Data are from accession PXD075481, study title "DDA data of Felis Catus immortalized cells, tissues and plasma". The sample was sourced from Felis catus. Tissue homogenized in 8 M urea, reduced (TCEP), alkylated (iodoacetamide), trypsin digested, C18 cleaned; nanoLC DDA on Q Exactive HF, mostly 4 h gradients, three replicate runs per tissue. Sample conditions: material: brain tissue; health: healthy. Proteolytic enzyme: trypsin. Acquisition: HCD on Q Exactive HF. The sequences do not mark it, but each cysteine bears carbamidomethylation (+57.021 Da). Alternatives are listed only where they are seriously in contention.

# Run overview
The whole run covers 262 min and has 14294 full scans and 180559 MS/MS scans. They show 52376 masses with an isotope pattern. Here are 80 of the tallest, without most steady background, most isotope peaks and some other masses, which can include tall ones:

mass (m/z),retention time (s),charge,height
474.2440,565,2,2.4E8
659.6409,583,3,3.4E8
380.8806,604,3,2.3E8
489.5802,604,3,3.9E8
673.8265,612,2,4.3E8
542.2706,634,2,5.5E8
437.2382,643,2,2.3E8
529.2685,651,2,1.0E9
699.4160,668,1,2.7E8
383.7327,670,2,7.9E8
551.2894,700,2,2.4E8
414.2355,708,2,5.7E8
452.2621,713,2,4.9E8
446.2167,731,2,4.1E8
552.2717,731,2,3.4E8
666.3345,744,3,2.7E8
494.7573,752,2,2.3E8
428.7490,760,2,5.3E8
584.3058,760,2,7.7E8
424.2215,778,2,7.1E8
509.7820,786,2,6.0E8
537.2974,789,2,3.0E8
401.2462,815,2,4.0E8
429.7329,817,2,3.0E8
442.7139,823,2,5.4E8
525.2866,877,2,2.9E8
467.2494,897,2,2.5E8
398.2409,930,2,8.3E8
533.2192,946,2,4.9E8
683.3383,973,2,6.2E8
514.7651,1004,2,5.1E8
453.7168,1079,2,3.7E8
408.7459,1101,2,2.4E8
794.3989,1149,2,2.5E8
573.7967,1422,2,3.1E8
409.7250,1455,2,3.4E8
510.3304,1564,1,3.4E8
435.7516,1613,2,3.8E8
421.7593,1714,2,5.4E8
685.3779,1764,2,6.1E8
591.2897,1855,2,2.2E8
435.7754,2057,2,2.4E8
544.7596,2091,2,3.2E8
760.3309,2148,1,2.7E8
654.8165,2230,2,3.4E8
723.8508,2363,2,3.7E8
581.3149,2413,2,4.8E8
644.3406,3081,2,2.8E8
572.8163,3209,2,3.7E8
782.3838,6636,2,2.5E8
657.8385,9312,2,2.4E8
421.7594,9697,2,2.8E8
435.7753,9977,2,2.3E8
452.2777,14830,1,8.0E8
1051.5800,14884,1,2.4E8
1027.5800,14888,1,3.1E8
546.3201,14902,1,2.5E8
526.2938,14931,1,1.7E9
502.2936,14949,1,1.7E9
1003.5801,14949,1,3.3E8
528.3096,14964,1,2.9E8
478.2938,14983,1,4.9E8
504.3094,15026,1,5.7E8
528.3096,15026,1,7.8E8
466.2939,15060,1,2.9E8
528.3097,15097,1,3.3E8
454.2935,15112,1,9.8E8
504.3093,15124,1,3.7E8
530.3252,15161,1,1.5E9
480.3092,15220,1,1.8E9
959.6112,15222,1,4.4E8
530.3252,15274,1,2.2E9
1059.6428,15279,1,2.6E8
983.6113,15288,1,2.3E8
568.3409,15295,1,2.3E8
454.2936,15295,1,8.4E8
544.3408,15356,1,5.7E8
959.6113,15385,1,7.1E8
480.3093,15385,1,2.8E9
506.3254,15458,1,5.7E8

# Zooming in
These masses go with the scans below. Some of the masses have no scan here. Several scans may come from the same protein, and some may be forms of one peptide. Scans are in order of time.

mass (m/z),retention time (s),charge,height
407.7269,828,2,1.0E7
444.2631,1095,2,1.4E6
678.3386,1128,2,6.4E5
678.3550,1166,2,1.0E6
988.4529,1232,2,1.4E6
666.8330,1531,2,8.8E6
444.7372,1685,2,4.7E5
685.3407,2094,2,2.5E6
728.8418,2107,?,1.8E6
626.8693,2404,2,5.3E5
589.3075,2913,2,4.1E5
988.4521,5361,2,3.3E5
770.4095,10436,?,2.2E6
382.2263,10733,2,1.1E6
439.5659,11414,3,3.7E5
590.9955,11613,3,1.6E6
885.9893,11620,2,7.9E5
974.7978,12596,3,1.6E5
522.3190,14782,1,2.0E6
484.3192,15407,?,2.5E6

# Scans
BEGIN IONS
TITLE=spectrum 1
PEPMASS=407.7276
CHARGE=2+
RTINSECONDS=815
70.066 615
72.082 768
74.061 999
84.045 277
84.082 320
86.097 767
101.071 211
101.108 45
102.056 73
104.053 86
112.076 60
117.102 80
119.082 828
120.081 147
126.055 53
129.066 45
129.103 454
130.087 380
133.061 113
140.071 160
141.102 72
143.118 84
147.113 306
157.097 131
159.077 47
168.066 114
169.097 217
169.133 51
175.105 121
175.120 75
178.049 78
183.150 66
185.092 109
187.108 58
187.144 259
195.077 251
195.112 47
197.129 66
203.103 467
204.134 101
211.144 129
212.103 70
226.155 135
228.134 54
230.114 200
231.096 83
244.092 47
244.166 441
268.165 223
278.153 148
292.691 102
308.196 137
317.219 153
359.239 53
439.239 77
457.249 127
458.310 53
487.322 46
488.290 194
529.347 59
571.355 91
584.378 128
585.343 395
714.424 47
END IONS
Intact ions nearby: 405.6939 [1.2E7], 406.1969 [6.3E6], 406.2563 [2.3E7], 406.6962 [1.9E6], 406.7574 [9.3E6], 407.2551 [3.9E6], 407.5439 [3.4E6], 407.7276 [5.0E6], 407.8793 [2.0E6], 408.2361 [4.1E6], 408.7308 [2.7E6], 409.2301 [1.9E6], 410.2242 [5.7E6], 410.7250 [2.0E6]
Rank 1: TQPPLMK [good]
Source protein: Actin related protein 10 (ACTR10, A0ABI7XXD6)
Ions assigned: Imm-P at 70.066, a1 at 74.061, Imm-Q-NH3 at 84.045, Imm-K-NH3 at 84.082, Imm-L/I at 86.097, Imm-Q at 101.071, Imm-K at 101.108, Imm-M at 104.053, y1-H2O at 129.103, y1-NH3 at 130.087, y1 at 147.113, b2-H2O at 212.103, b2 at 230.114, y2 at 278.153, int PPL at 308.196, int PPLM at 439.239, y4 at 488.290, y5 at 585.343

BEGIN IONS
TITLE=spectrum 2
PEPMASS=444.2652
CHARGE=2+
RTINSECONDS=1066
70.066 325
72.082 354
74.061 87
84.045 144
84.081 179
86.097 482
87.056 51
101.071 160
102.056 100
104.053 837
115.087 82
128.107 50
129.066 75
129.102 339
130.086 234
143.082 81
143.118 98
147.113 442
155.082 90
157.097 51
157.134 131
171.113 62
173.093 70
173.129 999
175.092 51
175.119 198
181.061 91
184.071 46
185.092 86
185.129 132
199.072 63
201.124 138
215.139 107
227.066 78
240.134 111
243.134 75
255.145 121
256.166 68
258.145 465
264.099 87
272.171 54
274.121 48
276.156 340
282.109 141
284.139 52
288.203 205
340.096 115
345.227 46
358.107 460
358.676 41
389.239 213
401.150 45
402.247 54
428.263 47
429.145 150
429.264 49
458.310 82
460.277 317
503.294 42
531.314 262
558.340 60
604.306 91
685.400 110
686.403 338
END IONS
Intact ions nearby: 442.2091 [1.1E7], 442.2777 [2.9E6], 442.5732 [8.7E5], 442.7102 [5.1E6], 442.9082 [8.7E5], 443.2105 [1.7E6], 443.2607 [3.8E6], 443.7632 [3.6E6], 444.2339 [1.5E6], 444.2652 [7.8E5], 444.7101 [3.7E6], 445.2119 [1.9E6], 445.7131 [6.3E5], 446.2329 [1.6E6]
Rank 1: KDLAALEK [firm]
Source protein: a variant or close relative of Tubulin alpha chain (TUBA1B, A0ABI7ZID7)
Ions assigned: Imm-E-H2O at 84.045, Imm-K-NH3 at 84.081, Imm-L/I at 86.097, Imm-E at 102.056, y1-H2O at 129.102, y1-NH3 at 130.086, y1 at 147.113, int LAA at 256.166, y2-H2O at 258.145, y2 at 276.156, y3 at 389.239, y4 at 460.277, y5 at 531.314

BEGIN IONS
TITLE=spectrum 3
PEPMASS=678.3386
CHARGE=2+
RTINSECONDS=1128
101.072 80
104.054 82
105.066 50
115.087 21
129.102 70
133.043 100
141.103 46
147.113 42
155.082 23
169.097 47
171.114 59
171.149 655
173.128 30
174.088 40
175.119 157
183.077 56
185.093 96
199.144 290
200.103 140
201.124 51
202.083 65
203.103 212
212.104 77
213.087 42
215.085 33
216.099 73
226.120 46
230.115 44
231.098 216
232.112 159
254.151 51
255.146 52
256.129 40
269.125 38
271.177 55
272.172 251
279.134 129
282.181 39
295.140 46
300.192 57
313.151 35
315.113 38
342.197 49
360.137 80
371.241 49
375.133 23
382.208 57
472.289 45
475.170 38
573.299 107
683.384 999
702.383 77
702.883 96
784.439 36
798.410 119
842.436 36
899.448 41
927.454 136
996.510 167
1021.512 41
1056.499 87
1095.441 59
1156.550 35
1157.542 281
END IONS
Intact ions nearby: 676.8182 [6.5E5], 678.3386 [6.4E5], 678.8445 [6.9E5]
Rank 1: VVTEEDPNTVPR [firm]
Source protein: Gasdermin E (GSDME, A0ABI7XVF2)
Ions assigned: a2 at 171.149, int VT-CO at 173.128, y1 at 175.119, int DP-CO at 185.093, b2 at 199.144, int VT at 201.124, int TE-CO at 203.103, int PN at 212.104, int DP at 213.087, int NT at 216.099, int TE at 231.098, y2-NH3 at 255.146, y2 at 272.172, b3-H2O at 282.181, int PNT-H2O at 295.140, b3 at 300.192, int PNT at 313.151, y6(2+) at 342.197, y3 at 371.241, y4 at 472.289, int TEED at 475.170, y6 at 683.384, y7 at 798.410, y8 at 927.454, y9 at 1056.499, y10 at 1157.542

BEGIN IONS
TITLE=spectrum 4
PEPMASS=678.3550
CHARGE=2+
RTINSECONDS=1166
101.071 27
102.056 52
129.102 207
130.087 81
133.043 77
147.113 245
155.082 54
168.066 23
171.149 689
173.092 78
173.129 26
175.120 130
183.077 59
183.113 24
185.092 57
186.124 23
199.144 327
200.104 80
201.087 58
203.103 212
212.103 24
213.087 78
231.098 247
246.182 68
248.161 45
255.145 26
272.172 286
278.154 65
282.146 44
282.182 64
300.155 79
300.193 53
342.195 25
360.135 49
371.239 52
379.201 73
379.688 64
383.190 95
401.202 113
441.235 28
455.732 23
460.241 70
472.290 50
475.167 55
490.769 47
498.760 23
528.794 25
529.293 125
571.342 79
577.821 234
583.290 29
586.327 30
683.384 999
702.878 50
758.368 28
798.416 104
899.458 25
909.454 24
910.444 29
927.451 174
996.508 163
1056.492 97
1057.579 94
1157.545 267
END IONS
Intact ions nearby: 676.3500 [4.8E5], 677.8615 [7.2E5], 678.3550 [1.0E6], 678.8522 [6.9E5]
Same precursor as scan 3. Recurring here: that scan's y3, y4, y6, y6(2+), y7, y8, y9 and y10.
Rank 1: VVTEEDPNTVPR [good]
Source protein: Gasdermin E (GSDME, A0ABI7XVF2)
Ions assigned: Imm-E at 102.056, a2 at 171.149, y1 at 175.120, int DP-CO at 185.092, b2 at 199.144, int TE-CO at 203.103, int PN at 212.103, int DP at 213.087, int TE at 231.098, y2-NH3 at 255.145, y2 at 272.172, b3-H2O at 282.182, b3 at 300.193, y6(2+) at 342.195, y3 at 371.239, y4 at 472.290, int TEED at 475.167, y5 at 586.327, y6 at 683.384, y7 at 798.416, y8-H2O at 909.454, y8 at 927.451, y9 at 1056.492, y10 at 1157.545

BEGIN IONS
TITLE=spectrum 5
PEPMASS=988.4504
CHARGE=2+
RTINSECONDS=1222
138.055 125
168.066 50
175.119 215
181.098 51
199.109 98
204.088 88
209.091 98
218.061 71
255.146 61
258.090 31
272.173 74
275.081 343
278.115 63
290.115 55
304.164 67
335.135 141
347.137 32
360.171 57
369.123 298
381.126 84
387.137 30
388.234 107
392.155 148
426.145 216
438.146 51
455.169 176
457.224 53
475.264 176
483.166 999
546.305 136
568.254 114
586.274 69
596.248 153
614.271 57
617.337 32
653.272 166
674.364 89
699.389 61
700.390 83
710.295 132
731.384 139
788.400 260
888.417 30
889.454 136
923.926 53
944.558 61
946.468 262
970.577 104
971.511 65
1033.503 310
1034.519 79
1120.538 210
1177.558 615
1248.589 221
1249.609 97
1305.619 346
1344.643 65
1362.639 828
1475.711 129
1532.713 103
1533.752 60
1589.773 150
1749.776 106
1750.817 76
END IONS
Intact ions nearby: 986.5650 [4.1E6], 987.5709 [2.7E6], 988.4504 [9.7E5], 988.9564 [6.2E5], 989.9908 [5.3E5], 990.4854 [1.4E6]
Rank 1: EPCGGLGGAGSSGTGGGAASGGVR [firm]
Source protein: Hyaluronan and proteoglycan link protein 4 (HAPLN4, A0ABI8ASM7)
Ions assigned: y1 at 175.119, a2 at 199.109, b2-H2O at 209.091, int CG at 218.061, int PC at 258.090, int CGG at 275.081, b3-H2O at 369.123, b3 at 387.137, y4 at 388.234, b4-H2O at 426.145, y5 at 475.264, b5-H2O at 483.166, y6 at 546.305, b6-H2O at 596.248, b6 at 614.271, y7 at 617.337, b7-H2O at 653.272, y8 at 674.364, b8-H2O at 710.295, y9 at 731.384, y10 at 788.400, y11 at 889.454, y23(2+) at 923.926, y12 at 946.468, y13 at 1033.503, y14 at 1120.538, y15 at 1177.558, y16 at 1248.589, y17 at 1305.619, y18-H2O at 1344.643, y18 at 1362.639, y19 at 1475.711, y20 at 1532.713, y21 at 1589.773, y22 at 1749.776

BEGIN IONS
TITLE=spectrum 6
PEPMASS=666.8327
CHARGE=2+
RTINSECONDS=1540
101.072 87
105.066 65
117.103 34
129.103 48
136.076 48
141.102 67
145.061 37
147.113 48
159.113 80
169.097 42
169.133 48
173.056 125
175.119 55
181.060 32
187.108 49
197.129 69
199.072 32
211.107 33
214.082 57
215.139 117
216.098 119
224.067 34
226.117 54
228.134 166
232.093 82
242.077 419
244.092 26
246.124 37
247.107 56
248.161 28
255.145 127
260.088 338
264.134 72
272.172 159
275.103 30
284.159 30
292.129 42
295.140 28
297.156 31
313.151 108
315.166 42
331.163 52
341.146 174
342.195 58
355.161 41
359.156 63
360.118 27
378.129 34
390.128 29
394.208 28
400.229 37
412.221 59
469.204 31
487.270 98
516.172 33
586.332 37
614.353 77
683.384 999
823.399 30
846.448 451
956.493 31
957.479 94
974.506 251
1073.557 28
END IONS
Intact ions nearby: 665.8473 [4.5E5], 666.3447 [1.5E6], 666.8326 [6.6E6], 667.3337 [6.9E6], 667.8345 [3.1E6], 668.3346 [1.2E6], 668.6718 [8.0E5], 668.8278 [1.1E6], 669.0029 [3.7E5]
Rank 1: DGSVQYPVSQPR [firm]
Source protein: Hyaluronan and proteoglycan link protein 4 (HAPLN4, A0ABI8ASM7)
Ions assigned: Imm-Q at 101.072, Imm-Y at 136.076, a2 at 145.061, int SV-CO at 159.113, int SV-H2O at 169.097, int PV-CO at 169.133, b2 at 173.056, y1 at 175.119, int SV at 187.108, int PV at 197.129, int SQ at 216.098, int QP at 226.117, int VQ at 228.134, a3 at 232.093, b3-H2O at 242.077, y2-NH3 at 255.145, b3 at 260.088, int QY-CO at 264.134, y2 at 272.172, int PVS at 284.159, int QY at 292.129, int SQP-H2O at 295.140, int SVQ-H2O at 297.156, int SQP at 313.151, int SVQ at 315.166, a4 at 331.163, b4-H2O at 341.146, y6(2+) at 342.195, b4 at 359.156, y3 at 400.229, int PVSQ at 412.221, b5-H2O at 469.204, y5 at 586.332, y6 at 683.384, y7 at 846.448, y8-H2O at 956.493, y8-NH3 at 957.479, y8 at 974.506

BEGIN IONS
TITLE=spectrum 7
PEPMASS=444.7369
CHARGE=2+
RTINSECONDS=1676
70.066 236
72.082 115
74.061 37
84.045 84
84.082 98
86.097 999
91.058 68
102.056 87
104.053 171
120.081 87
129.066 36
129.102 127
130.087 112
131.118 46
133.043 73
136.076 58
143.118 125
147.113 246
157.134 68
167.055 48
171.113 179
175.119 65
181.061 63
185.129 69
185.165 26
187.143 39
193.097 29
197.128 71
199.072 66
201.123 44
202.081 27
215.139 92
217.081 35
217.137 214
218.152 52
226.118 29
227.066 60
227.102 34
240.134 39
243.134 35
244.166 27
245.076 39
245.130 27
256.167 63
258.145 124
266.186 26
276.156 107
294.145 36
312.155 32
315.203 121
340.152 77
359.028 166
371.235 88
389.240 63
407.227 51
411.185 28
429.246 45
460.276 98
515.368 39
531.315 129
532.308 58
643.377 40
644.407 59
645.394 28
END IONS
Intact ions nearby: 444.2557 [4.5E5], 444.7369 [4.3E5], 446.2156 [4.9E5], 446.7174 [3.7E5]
Rank 1: EDLAALEK [firm]
Source protein: a variant or close relative of Tubulin alpha chain (TUBA1B, A0ABI7ZID7)
Ions assigned: Imm-E-H2O at 84.045, Imm-K-NH3 at 84.082, Imm-L/I at 86.097, a1 at 102.056, y1-H2O at 129.102, y1-NH3 at 130.087, y1 at 147.113, int LA-CO at 157.134, int LA at 185.129, int LE-CO at 215.139, a2 at 217.081, b2-H2O at 227.066, int LE at 243.134, b2 at 245.076, int LAA at 256.167, y2-H2O at 258.145, y2 at 276.156, b3-H2O at 340.152, y3 at 389.240, b4-H2O at 411.185, y4 at 460.276, y5 at 531.315

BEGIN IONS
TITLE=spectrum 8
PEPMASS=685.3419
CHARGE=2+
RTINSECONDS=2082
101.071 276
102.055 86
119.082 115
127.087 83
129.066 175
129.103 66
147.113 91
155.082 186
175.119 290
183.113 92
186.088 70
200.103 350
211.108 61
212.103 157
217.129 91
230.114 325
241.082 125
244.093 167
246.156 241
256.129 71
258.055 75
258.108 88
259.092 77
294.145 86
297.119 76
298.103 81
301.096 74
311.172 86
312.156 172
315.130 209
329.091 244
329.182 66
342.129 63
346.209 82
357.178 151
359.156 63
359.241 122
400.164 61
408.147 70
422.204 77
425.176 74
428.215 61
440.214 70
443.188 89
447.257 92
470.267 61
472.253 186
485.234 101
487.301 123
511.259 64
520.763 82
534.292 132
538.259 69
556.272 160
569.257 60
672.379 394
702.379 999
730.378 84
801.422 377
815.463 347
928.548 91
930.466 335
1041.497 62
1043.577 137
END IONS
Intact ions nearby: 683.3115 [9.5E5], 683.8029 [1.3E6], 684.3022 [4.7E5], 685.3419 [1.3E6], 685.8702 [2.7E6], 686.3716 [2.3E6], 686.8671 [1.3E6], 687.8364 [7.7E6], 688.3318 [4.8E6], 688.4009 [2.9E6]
Rank 1: [-17.0265]-QVTQEEGQQLAR [firm]
Source protein: RAS related 2 (RRAS2, A0ABI7XJ49)
Ions assigned: Imm-Q at 101.071, Imm-E at 102.055, y1 at 175.119, a2 at 183.113, b2 at 211.108, y2 at 246.156, b3-H2O at 294.145, int EGQ-H2O at 297.119, int VTQ-H2O at 311.172, b3 at 312.156, int EGQ at 315.130, int VTQ at 329.182, int TQE at 359.156, y3 at 359.241, b4-H2O at 422.204, b4 at 440.214, int EGQQ at 443.188, y4 at 487.301, y9-H2O(2+) at 520.763, b5 at 569.257, y6 at 672.379, y7 at 801.422, y8 at 930.466, y9-NH3 at 1041.497

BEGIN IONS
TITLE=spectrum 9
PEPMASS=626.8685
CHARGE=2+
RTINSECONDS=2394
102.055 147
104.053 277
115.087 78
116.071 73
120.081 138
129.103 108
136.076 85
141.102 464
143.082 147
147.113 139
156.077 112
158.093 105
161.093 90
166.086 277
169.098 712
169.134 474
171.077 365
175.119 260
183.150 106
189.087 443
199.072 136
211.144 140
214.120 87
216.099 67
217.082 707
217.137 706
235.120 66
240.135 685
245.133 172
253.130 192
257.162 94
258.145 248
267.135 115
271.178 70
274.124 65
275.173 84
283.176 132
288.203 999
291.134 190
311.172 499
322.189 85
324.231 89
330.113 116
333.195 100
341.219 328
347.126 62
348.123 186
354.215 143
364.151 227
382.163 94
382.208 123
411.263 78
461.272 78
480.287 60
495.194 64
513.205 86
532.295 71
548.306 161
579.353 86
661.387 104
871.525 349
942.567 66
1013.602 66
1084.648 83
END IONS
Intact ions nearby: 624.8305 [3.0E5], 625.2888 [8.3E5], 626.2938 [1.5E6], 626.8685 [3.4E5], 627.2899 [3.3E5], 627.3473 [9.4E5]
Rank 1: PAAAAPIISSVQK [firm]
Source protein: SAC domain-containing protein (FIG4, A0ABI7W0A5)
Ions assigned: y1-H2O at 129.103, a2 at 141.102, y1 at 147.113, b2 at 169.098, int AAA at 214.120, b3 at 240.135, y2-H2O at 257.162, y2-NH3 at 258.145, y2 at 275.173, a4 at 283.176, b4 at 311.172, y6-H2O(2+) at 322.189, int PII at 324.231, a5 at 354.215, b5 at 382.208, int PIIS at 411.263, y4 at 461.272, y5 at 548.306, y6 at 661.387, y8 at 871.525, y9 at 942.567, y10 at 1013.602, y11 at 1084.648

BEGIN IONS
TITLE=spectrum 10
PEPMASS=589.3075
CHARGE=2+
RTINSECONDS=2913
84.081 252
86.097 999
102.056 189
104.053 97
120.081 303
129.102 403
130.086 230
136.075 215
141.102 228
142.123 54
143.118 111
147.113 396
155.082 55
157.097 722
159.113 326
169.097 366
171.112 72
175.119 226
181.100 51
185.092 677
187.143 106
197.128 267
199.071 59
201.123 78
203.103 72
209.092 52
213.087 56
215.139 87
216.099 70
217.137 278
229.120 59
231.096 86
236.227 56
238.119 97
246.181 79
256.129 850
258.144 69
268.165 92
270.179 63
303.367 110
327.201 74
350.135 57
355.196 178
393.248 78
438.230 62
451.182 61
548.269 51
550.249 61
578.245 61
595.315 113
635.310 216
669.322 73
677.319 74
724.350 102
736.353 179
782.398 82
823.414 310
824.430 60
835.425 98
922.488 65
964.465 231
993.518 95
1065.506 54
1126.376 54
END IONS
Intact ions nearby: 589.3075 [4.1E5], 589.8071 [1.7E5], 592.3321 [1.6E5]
Rank 1: SPAVVESDFVK [firm]
Source protein: Gasdermin E (GSDME, A0ABI7XVF2)
Ions assigned: Imm-K-NH3 at 84.081, Imm-E at 102.056, Imm-F at 120.081, y1-H2O at 129.102, y1-NH3 at 130.086, y1 at 147.113, a2 at 157.097, b2 at 185.092, b3-H2O at 238.119, y2 at 246.181, b3 at 256.129, int PAV at 268.165, int AVV at 270.179, a4 at 327.201, int SDF at 350.135, b4 at 355.196, y3 at 393.248, y5 at 595.315, y6 at 724.350, y7 at 823.414, y8 at 922.488, y9 at 993.518

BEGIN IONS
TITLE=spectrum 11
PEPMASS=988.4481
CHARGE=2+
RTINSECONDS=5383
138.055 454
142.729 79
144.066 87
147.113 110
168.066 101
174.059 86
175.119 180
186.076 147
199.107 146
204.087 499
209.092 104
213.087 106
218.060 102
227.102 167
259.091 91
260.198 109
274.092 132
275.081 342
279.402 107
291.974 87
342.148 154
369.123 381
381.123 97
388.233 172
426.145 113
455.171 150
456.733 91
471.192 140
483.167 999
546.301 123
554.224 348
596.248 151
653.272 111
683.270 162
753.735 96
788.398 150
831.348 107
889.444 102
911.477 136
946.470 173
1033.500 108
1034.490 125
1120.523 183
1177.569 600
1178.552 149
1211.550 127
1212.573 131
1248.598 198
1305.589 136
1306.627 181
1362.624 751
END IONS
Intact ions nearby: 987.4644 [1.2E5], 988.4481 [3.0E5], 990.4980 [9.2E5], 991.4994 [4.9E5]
Same precursor as scan 5, but 69 min later. The peaks in common include that scan's y10, y11, y12, y13, y14, y15, y16 and y18.
Rank 1: EPCGGLGGAGSSGTGGGAASGGVR [firm]
Source protein: Hyaluronan and proteoglycan link protein 4 (HAPLN4, A0ABI8ASM7)
Ions assigned: y1 at 175.119, a2 at 199.107, b2-H2O at 209.092, int CG at 218.060, b2 at 227.102, int CGG at 275.081, b3-H2O at 369.123, y4 at 388.233, b4-H2O at 426.145, b5-H2O at 483.167, y6 at 546.301, b6-H2O at 596.248, b7-H2O at 653.272, y10 at 788.398, y11 at 889.444, y12 at 946.470, y13 at 1033.500, y14 at 1120.523, y15 at 1177.569, y16 at 1248.598, y17 at 1305.589, y18 at 1362.624

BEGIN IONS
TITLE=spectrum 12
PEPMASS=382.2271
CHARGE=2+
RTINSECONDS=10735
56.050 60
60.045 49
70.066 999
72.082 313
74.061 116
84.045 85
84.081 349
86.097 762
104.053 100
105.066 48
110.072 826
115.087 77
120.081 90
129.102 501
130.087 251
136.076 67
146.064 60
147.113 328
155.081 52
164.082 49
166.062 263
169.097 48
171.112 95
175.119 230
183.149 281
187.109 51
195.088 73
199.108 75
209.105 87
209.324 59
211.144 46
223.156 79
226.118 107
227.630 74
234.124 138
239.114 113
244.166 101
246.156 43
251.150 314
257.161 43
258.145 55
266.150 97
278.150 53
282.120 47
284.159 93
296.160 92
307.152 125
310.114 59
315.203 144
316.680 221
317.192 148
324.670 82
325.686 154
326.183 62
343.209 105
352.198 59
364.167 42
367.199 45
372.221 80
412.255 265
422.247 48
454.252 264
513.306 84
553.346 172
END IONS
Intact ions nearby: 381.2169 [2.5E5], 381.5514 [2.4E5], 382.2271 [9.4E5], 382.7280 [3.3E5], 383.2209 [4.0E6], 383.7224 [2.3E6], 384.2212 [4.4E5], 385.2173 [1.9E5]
Rank 1: IHTPPAK [firm]
Source protein: Actin related protein 10 (ACTR10, A0ABI7XXD6)
Ions assigned: Imm-P at 70.066, Imm-T at 74.061, Imm-K-NH3 at 84.081, Imm-L/I at 86.097, Imm-H at 110.072, y1-H2O at 129.102, y1-NH3 at 130.087, y1 at 147.113, int PA at 169.097, int TP-CO at 171.112, int TP at 199.108, a2 at 223.156, int HT at 239.114, b2 at 251.150, int PPA at 266.150, int TPP-H2O at 278.150, int TPP at 296.160, y3 at 315.203, y6-H2O(2+) at 316.680, y6(2+) at 325.686, b3 at 352.198, int TPPA at 367.199, y4 at 412.255, y5 at 513.306

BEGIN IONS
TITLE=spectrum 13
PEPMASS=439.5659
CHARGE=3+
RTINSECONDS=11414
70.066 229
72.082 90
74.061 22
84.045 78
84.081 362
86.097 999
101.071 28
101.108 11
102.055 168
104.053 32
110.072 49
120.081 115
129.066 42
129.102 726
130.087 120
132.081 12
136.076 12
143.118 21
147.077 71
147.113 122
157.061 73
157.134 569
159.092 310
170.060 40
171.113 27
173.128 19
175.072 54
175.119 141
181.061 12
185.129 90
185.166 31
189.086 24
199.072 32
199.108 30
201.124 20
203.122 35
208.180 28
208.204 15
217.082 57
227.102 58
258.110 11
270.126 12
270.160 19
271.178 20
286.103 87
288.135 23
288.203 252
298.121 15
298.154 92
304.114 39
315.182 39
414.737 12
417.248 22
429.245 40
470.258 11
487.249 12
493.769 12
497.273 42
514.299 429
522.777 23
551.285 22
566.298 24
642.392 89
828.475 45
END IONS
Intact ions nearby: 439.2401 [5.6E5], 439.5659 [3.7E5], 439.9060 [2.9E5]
Rank 1: SKDEPQRDTLK [good]
Source protein: CD9 antigen (CD9, P40239)
Ions assigned: Imm-P at 70.066, y1(2+) at 74.061, Imm-E-H2O at 84.045, Imm-K-NH3 at 84.081, Imm-L/I at 86.097, Imm-Q at 101.071, Imm-K at 101.108, Imm-E at 102.055, y1-H2O at 129.102, y1-NH3 at 130.087, y1 at 147.113, b2-NH3 at 199.108, b5-H2O(2+) at 270.126, y7(2+) at 429.245, y8(2+) at 493.769, y9(2+) at 551.285
Further peaks fit a co-eluting peptide: ALSSEWKPEIR, 3+, precursor 439.24. Ions: y1 at 175.119, b2 at 185.129, y2 at 288.203, y3 at 417.248, y4 at 514.299, y5 at 642.392, y6 at 828.475

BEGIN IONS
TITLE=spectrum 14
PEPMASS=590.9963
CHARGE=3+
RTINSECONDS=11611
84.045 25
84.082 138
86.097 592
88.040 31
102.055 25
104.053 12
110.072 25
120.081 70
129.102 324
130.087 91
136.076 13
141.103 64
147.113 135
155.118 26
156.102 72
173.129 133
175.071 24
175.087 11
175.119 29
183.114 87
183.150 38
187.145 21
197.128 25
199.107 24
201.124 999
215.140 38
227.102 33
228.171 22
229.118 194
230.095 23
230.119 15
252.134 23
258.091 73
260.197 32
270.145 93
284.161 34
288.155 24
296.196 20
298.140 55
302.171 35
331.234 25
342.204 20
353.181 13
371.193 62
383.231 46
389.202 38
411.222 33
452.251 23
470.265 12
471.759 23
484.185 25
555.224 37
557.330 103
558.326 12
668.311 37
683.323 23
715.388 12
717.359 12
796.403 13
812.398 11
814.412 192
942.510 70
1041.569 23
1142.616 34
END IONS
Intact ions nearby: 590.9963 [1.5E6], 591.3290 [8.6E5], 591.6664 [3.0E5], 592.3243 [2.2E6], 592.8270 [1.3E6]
Rank 1: DILSSITVKPCPEAIK [firm]
Source protein: CD9 antigen (CD9, P40239)
Ions assigned: Imm-E-H2O at 84.045, Imm-K-NH3 at 84.082, Imm-L/I at 86.097, a1 at 88.040, Imm-E at 102.055, y1-H2O at 129.102, y1-NH3 at 130.087, y1 at 147.113, int SS at 175.071, int IT-CO at 187.145, int IT-H2O at 197.128, int PE-CO at 199.107, a2 at 201.124, int IT at 215.140, int PE at 227.102, int VK at 228.171, b2 at 229.118, int PC-CO at 230.095, int PC at 258.091, y2 at 260.197, int LSS-H2O at 270.145, int SIT-H2O at 284.161, int LSS at 288.155, int PEA at 298.140, int SIT at 302.171, y3 at 331.234, b3 at 342.204, int SSIT at 389.202, b4-H2O at 411.222, y8(2+) at 471.759, int PCPE at 484.185, int PCPEA at 555.224, y5 at 557.330, int PCPEAI at 668.311, y13(2+) at 715.388, y6 at 717.359, y7-H2O at 796.403, y7 at 814.412, y8 at 942.510, y9 at 1041.569, y10 at 1142.616

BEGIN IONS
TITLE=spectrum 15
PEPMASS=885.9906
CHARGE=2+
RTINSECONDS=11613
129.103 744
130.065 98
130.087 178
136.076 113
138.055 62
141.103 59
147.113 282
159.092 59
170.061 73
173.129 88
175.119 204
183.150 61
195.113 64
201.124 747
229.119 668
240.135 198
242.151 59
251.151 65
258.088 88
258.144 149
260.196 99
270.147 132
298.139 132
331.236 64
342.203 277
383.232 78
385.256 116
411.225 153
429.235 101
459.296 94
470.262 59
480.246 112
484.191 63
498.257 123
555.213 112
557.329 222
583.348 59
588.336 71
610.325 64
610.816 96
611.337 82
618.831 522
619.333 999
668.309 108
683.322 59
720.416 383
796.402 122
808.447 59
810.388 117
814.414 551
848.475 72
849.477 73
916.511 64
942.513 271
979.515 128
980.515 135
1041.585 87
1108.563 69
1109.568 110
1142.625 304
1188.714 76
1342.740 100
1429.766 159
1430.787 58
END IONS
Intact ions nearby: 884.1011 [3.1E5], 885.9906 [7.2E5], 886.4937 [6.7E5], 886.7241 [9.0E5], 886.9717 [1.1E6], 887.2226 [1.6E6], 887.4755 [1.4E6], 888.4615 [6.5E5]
Same neutral mass as scan 14, in a different charge state and at about the same time. Shared peaks include scan 14's y1, y2, y3, y5, y7, y8, y9 and y10.
Rank 1: DILSSITVKPCPEAIK [firm]
Source protein: CD9 antigen (CD9, P40239)
Ions assigned: y1-H2O at 129.103, y1-NH3 at 130.087, y1 at 147.113, a2 at 201.124, b2 at 229.119, y2 at 260.196, int PEA at 298.139, y3 at 331.236, b3 at 342.203, b4-H2O at 411.225, b4 at 429.235, b5-H2O at 498.257, y5 at 557.329, b6-H2O at 611.337, int PCPEAI at 668.309, y7-H2O at 796.402, y7 at 814.414, y8 at 942.513, y9 at 1041.585, y10 at 1142.625, y12 at 1342.740, y13 at 1429.766

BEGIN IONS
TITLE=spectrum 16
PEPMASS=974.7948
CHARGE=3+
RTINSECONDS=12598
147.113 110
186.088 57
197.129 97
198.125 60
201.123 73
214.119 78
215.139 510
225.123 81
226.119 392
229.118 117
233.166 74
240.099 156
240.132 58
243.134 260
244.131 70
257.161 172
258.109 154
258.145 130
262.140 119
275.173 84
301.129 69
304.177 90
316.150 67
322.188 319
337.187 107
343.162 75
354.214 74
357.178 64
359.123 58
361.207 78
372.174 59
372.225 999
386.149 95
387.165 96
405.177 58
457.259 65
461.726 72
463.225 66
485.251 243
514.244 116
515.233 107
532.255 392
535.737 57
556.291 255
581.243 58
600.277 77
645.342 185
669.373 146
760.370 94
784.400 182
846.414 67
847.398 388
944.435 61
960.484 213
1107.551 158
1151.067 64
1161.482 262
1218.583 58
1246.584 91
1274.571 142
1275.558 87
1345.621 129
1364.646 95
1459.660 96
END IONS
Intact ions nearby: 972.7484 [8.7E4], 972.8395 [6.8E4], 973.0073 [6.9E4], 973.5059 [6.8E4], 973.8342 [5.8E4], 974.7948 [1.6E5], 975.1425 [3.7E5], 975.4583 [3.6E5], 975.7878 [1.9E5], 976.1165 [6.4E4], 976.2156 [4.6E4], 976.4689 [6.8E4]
Rank 1: AIHYALDCCGLAGGVEQFISDICPQK [firm]
Source protein: CD9 antigen (CD9, P40239)
Ions assigned: y1 at 147.113, int AGG at 186.088, int PQ-CO at 198.125, int IS at 201.123, int GGV at 214.119, int PQ at 226.119, int LD at 229.118, int EQ-H2O at 240.099, y2-H2O at 257.161, int EQ at 258.109, y2-NH3 at 258.145, y2 at 275.173, int HY at 301.129, b3-H2O at 304.177, int ISD at 316.150, b3 at 322.188, int GGVE at 343.162, y3-H2O at 354.214, int VEQ at 357.178, y6-NH3(2+) at 372.174, y3 at 372.225, int CPQ at 386.149, int EQF-H2O at 387.165, int EQF at 405.177, a4 at 457.259, b4 at 485.251, y4-H2O at 514.244, y4-NH3 at 515.233, y4 at 532.255, b5 at 556.291, b10(2+) at 581.243, y5 at 645.342, b6 at 669.373, y6 at 760.370, b7 at 784.400, y7 at 847.398, b8 at 944.435, y8 at 960.484, y9 at 1107.551, b10 at 1161.482, y10-NH3 at 1218.583, b11 at 1274.571, b12 at 1345.621, y11 at 1364.646, b14 at 1459.660

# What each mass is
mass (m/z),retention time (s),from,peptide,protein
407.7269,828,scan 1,TQPPLMK,ACTR10
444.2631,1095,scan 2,KDLAALEK,a variant or close relative of TUBA1B
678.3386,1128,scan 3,VVTEEDPNTVPR,GSDME
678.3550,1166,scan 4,VVTEEDPNTVPR,GSDME
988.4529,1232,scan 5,EPCGGLGGAGSSGTGGGAASGGVR,HAPLN4
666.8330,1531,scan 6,DGSVQYPVSQPR,HAPLN4
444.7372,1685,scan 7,EDLAALEK,a variant or close relative of TUBA1B
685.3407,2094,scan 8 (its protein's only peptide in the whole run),[-17.0265]-QVTQEEGQQLAR,RRAS2 (rests on one peptide)
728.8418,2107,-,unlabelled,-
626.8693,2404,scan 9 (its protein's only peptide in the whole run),PAAAAPIISSVQK,FIG4 (rests on one peptide)
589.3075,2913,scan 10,SPAVVESDFVK,GSDME
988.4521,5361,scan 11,EPCGGLGGAGSSGTGGGAASGGVR,HAPLN4
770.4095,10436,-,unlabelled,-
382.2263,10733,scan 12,IHTPPAK,ACTR10
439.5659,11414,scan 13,SKDEPQRDTLK,CD9
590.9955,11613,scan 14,DILSSITVKPCPEAIK,CD9
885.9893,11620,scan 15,DILSSITVKPCPEAIK,CD9
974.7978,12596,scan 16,AIHYALDCCGLAGGVEQFISDICPQK,CD9
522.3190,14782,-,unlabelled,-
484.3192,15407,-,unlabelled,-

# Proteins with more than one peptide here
- Scans 1 and 12: 2 peptides of Actin related protein 10 (ACTR10, A0ABI7XXD6). These scans cover residues 343-349 and 404-410 of its 417 residues.
- Scans 2 and 7: 2 peptides of Tubulin alpha chain (TUBA1B, A0ABI7ZID7) or of its close relatives.
- Scans 3, 4 and 10: 2 peptides of Gasdermin E (GSDME, A0ABI7XVF2). These scans cover residues 69-79 and 468-479 of its 495 residues.
- Scans 5, 6 and 11: 2 peptides of Hyaluronan and proteoglycan link protein 4 (HAPLN4, A0ABI8ASM7). These scans cover residues 216-251 of its 403 residues.
- Scans 13, 14, 15 and 16: 3 peptides of CD9 antigen (CD9, P40239). These scans cover residues 132-184 of its 226 residues.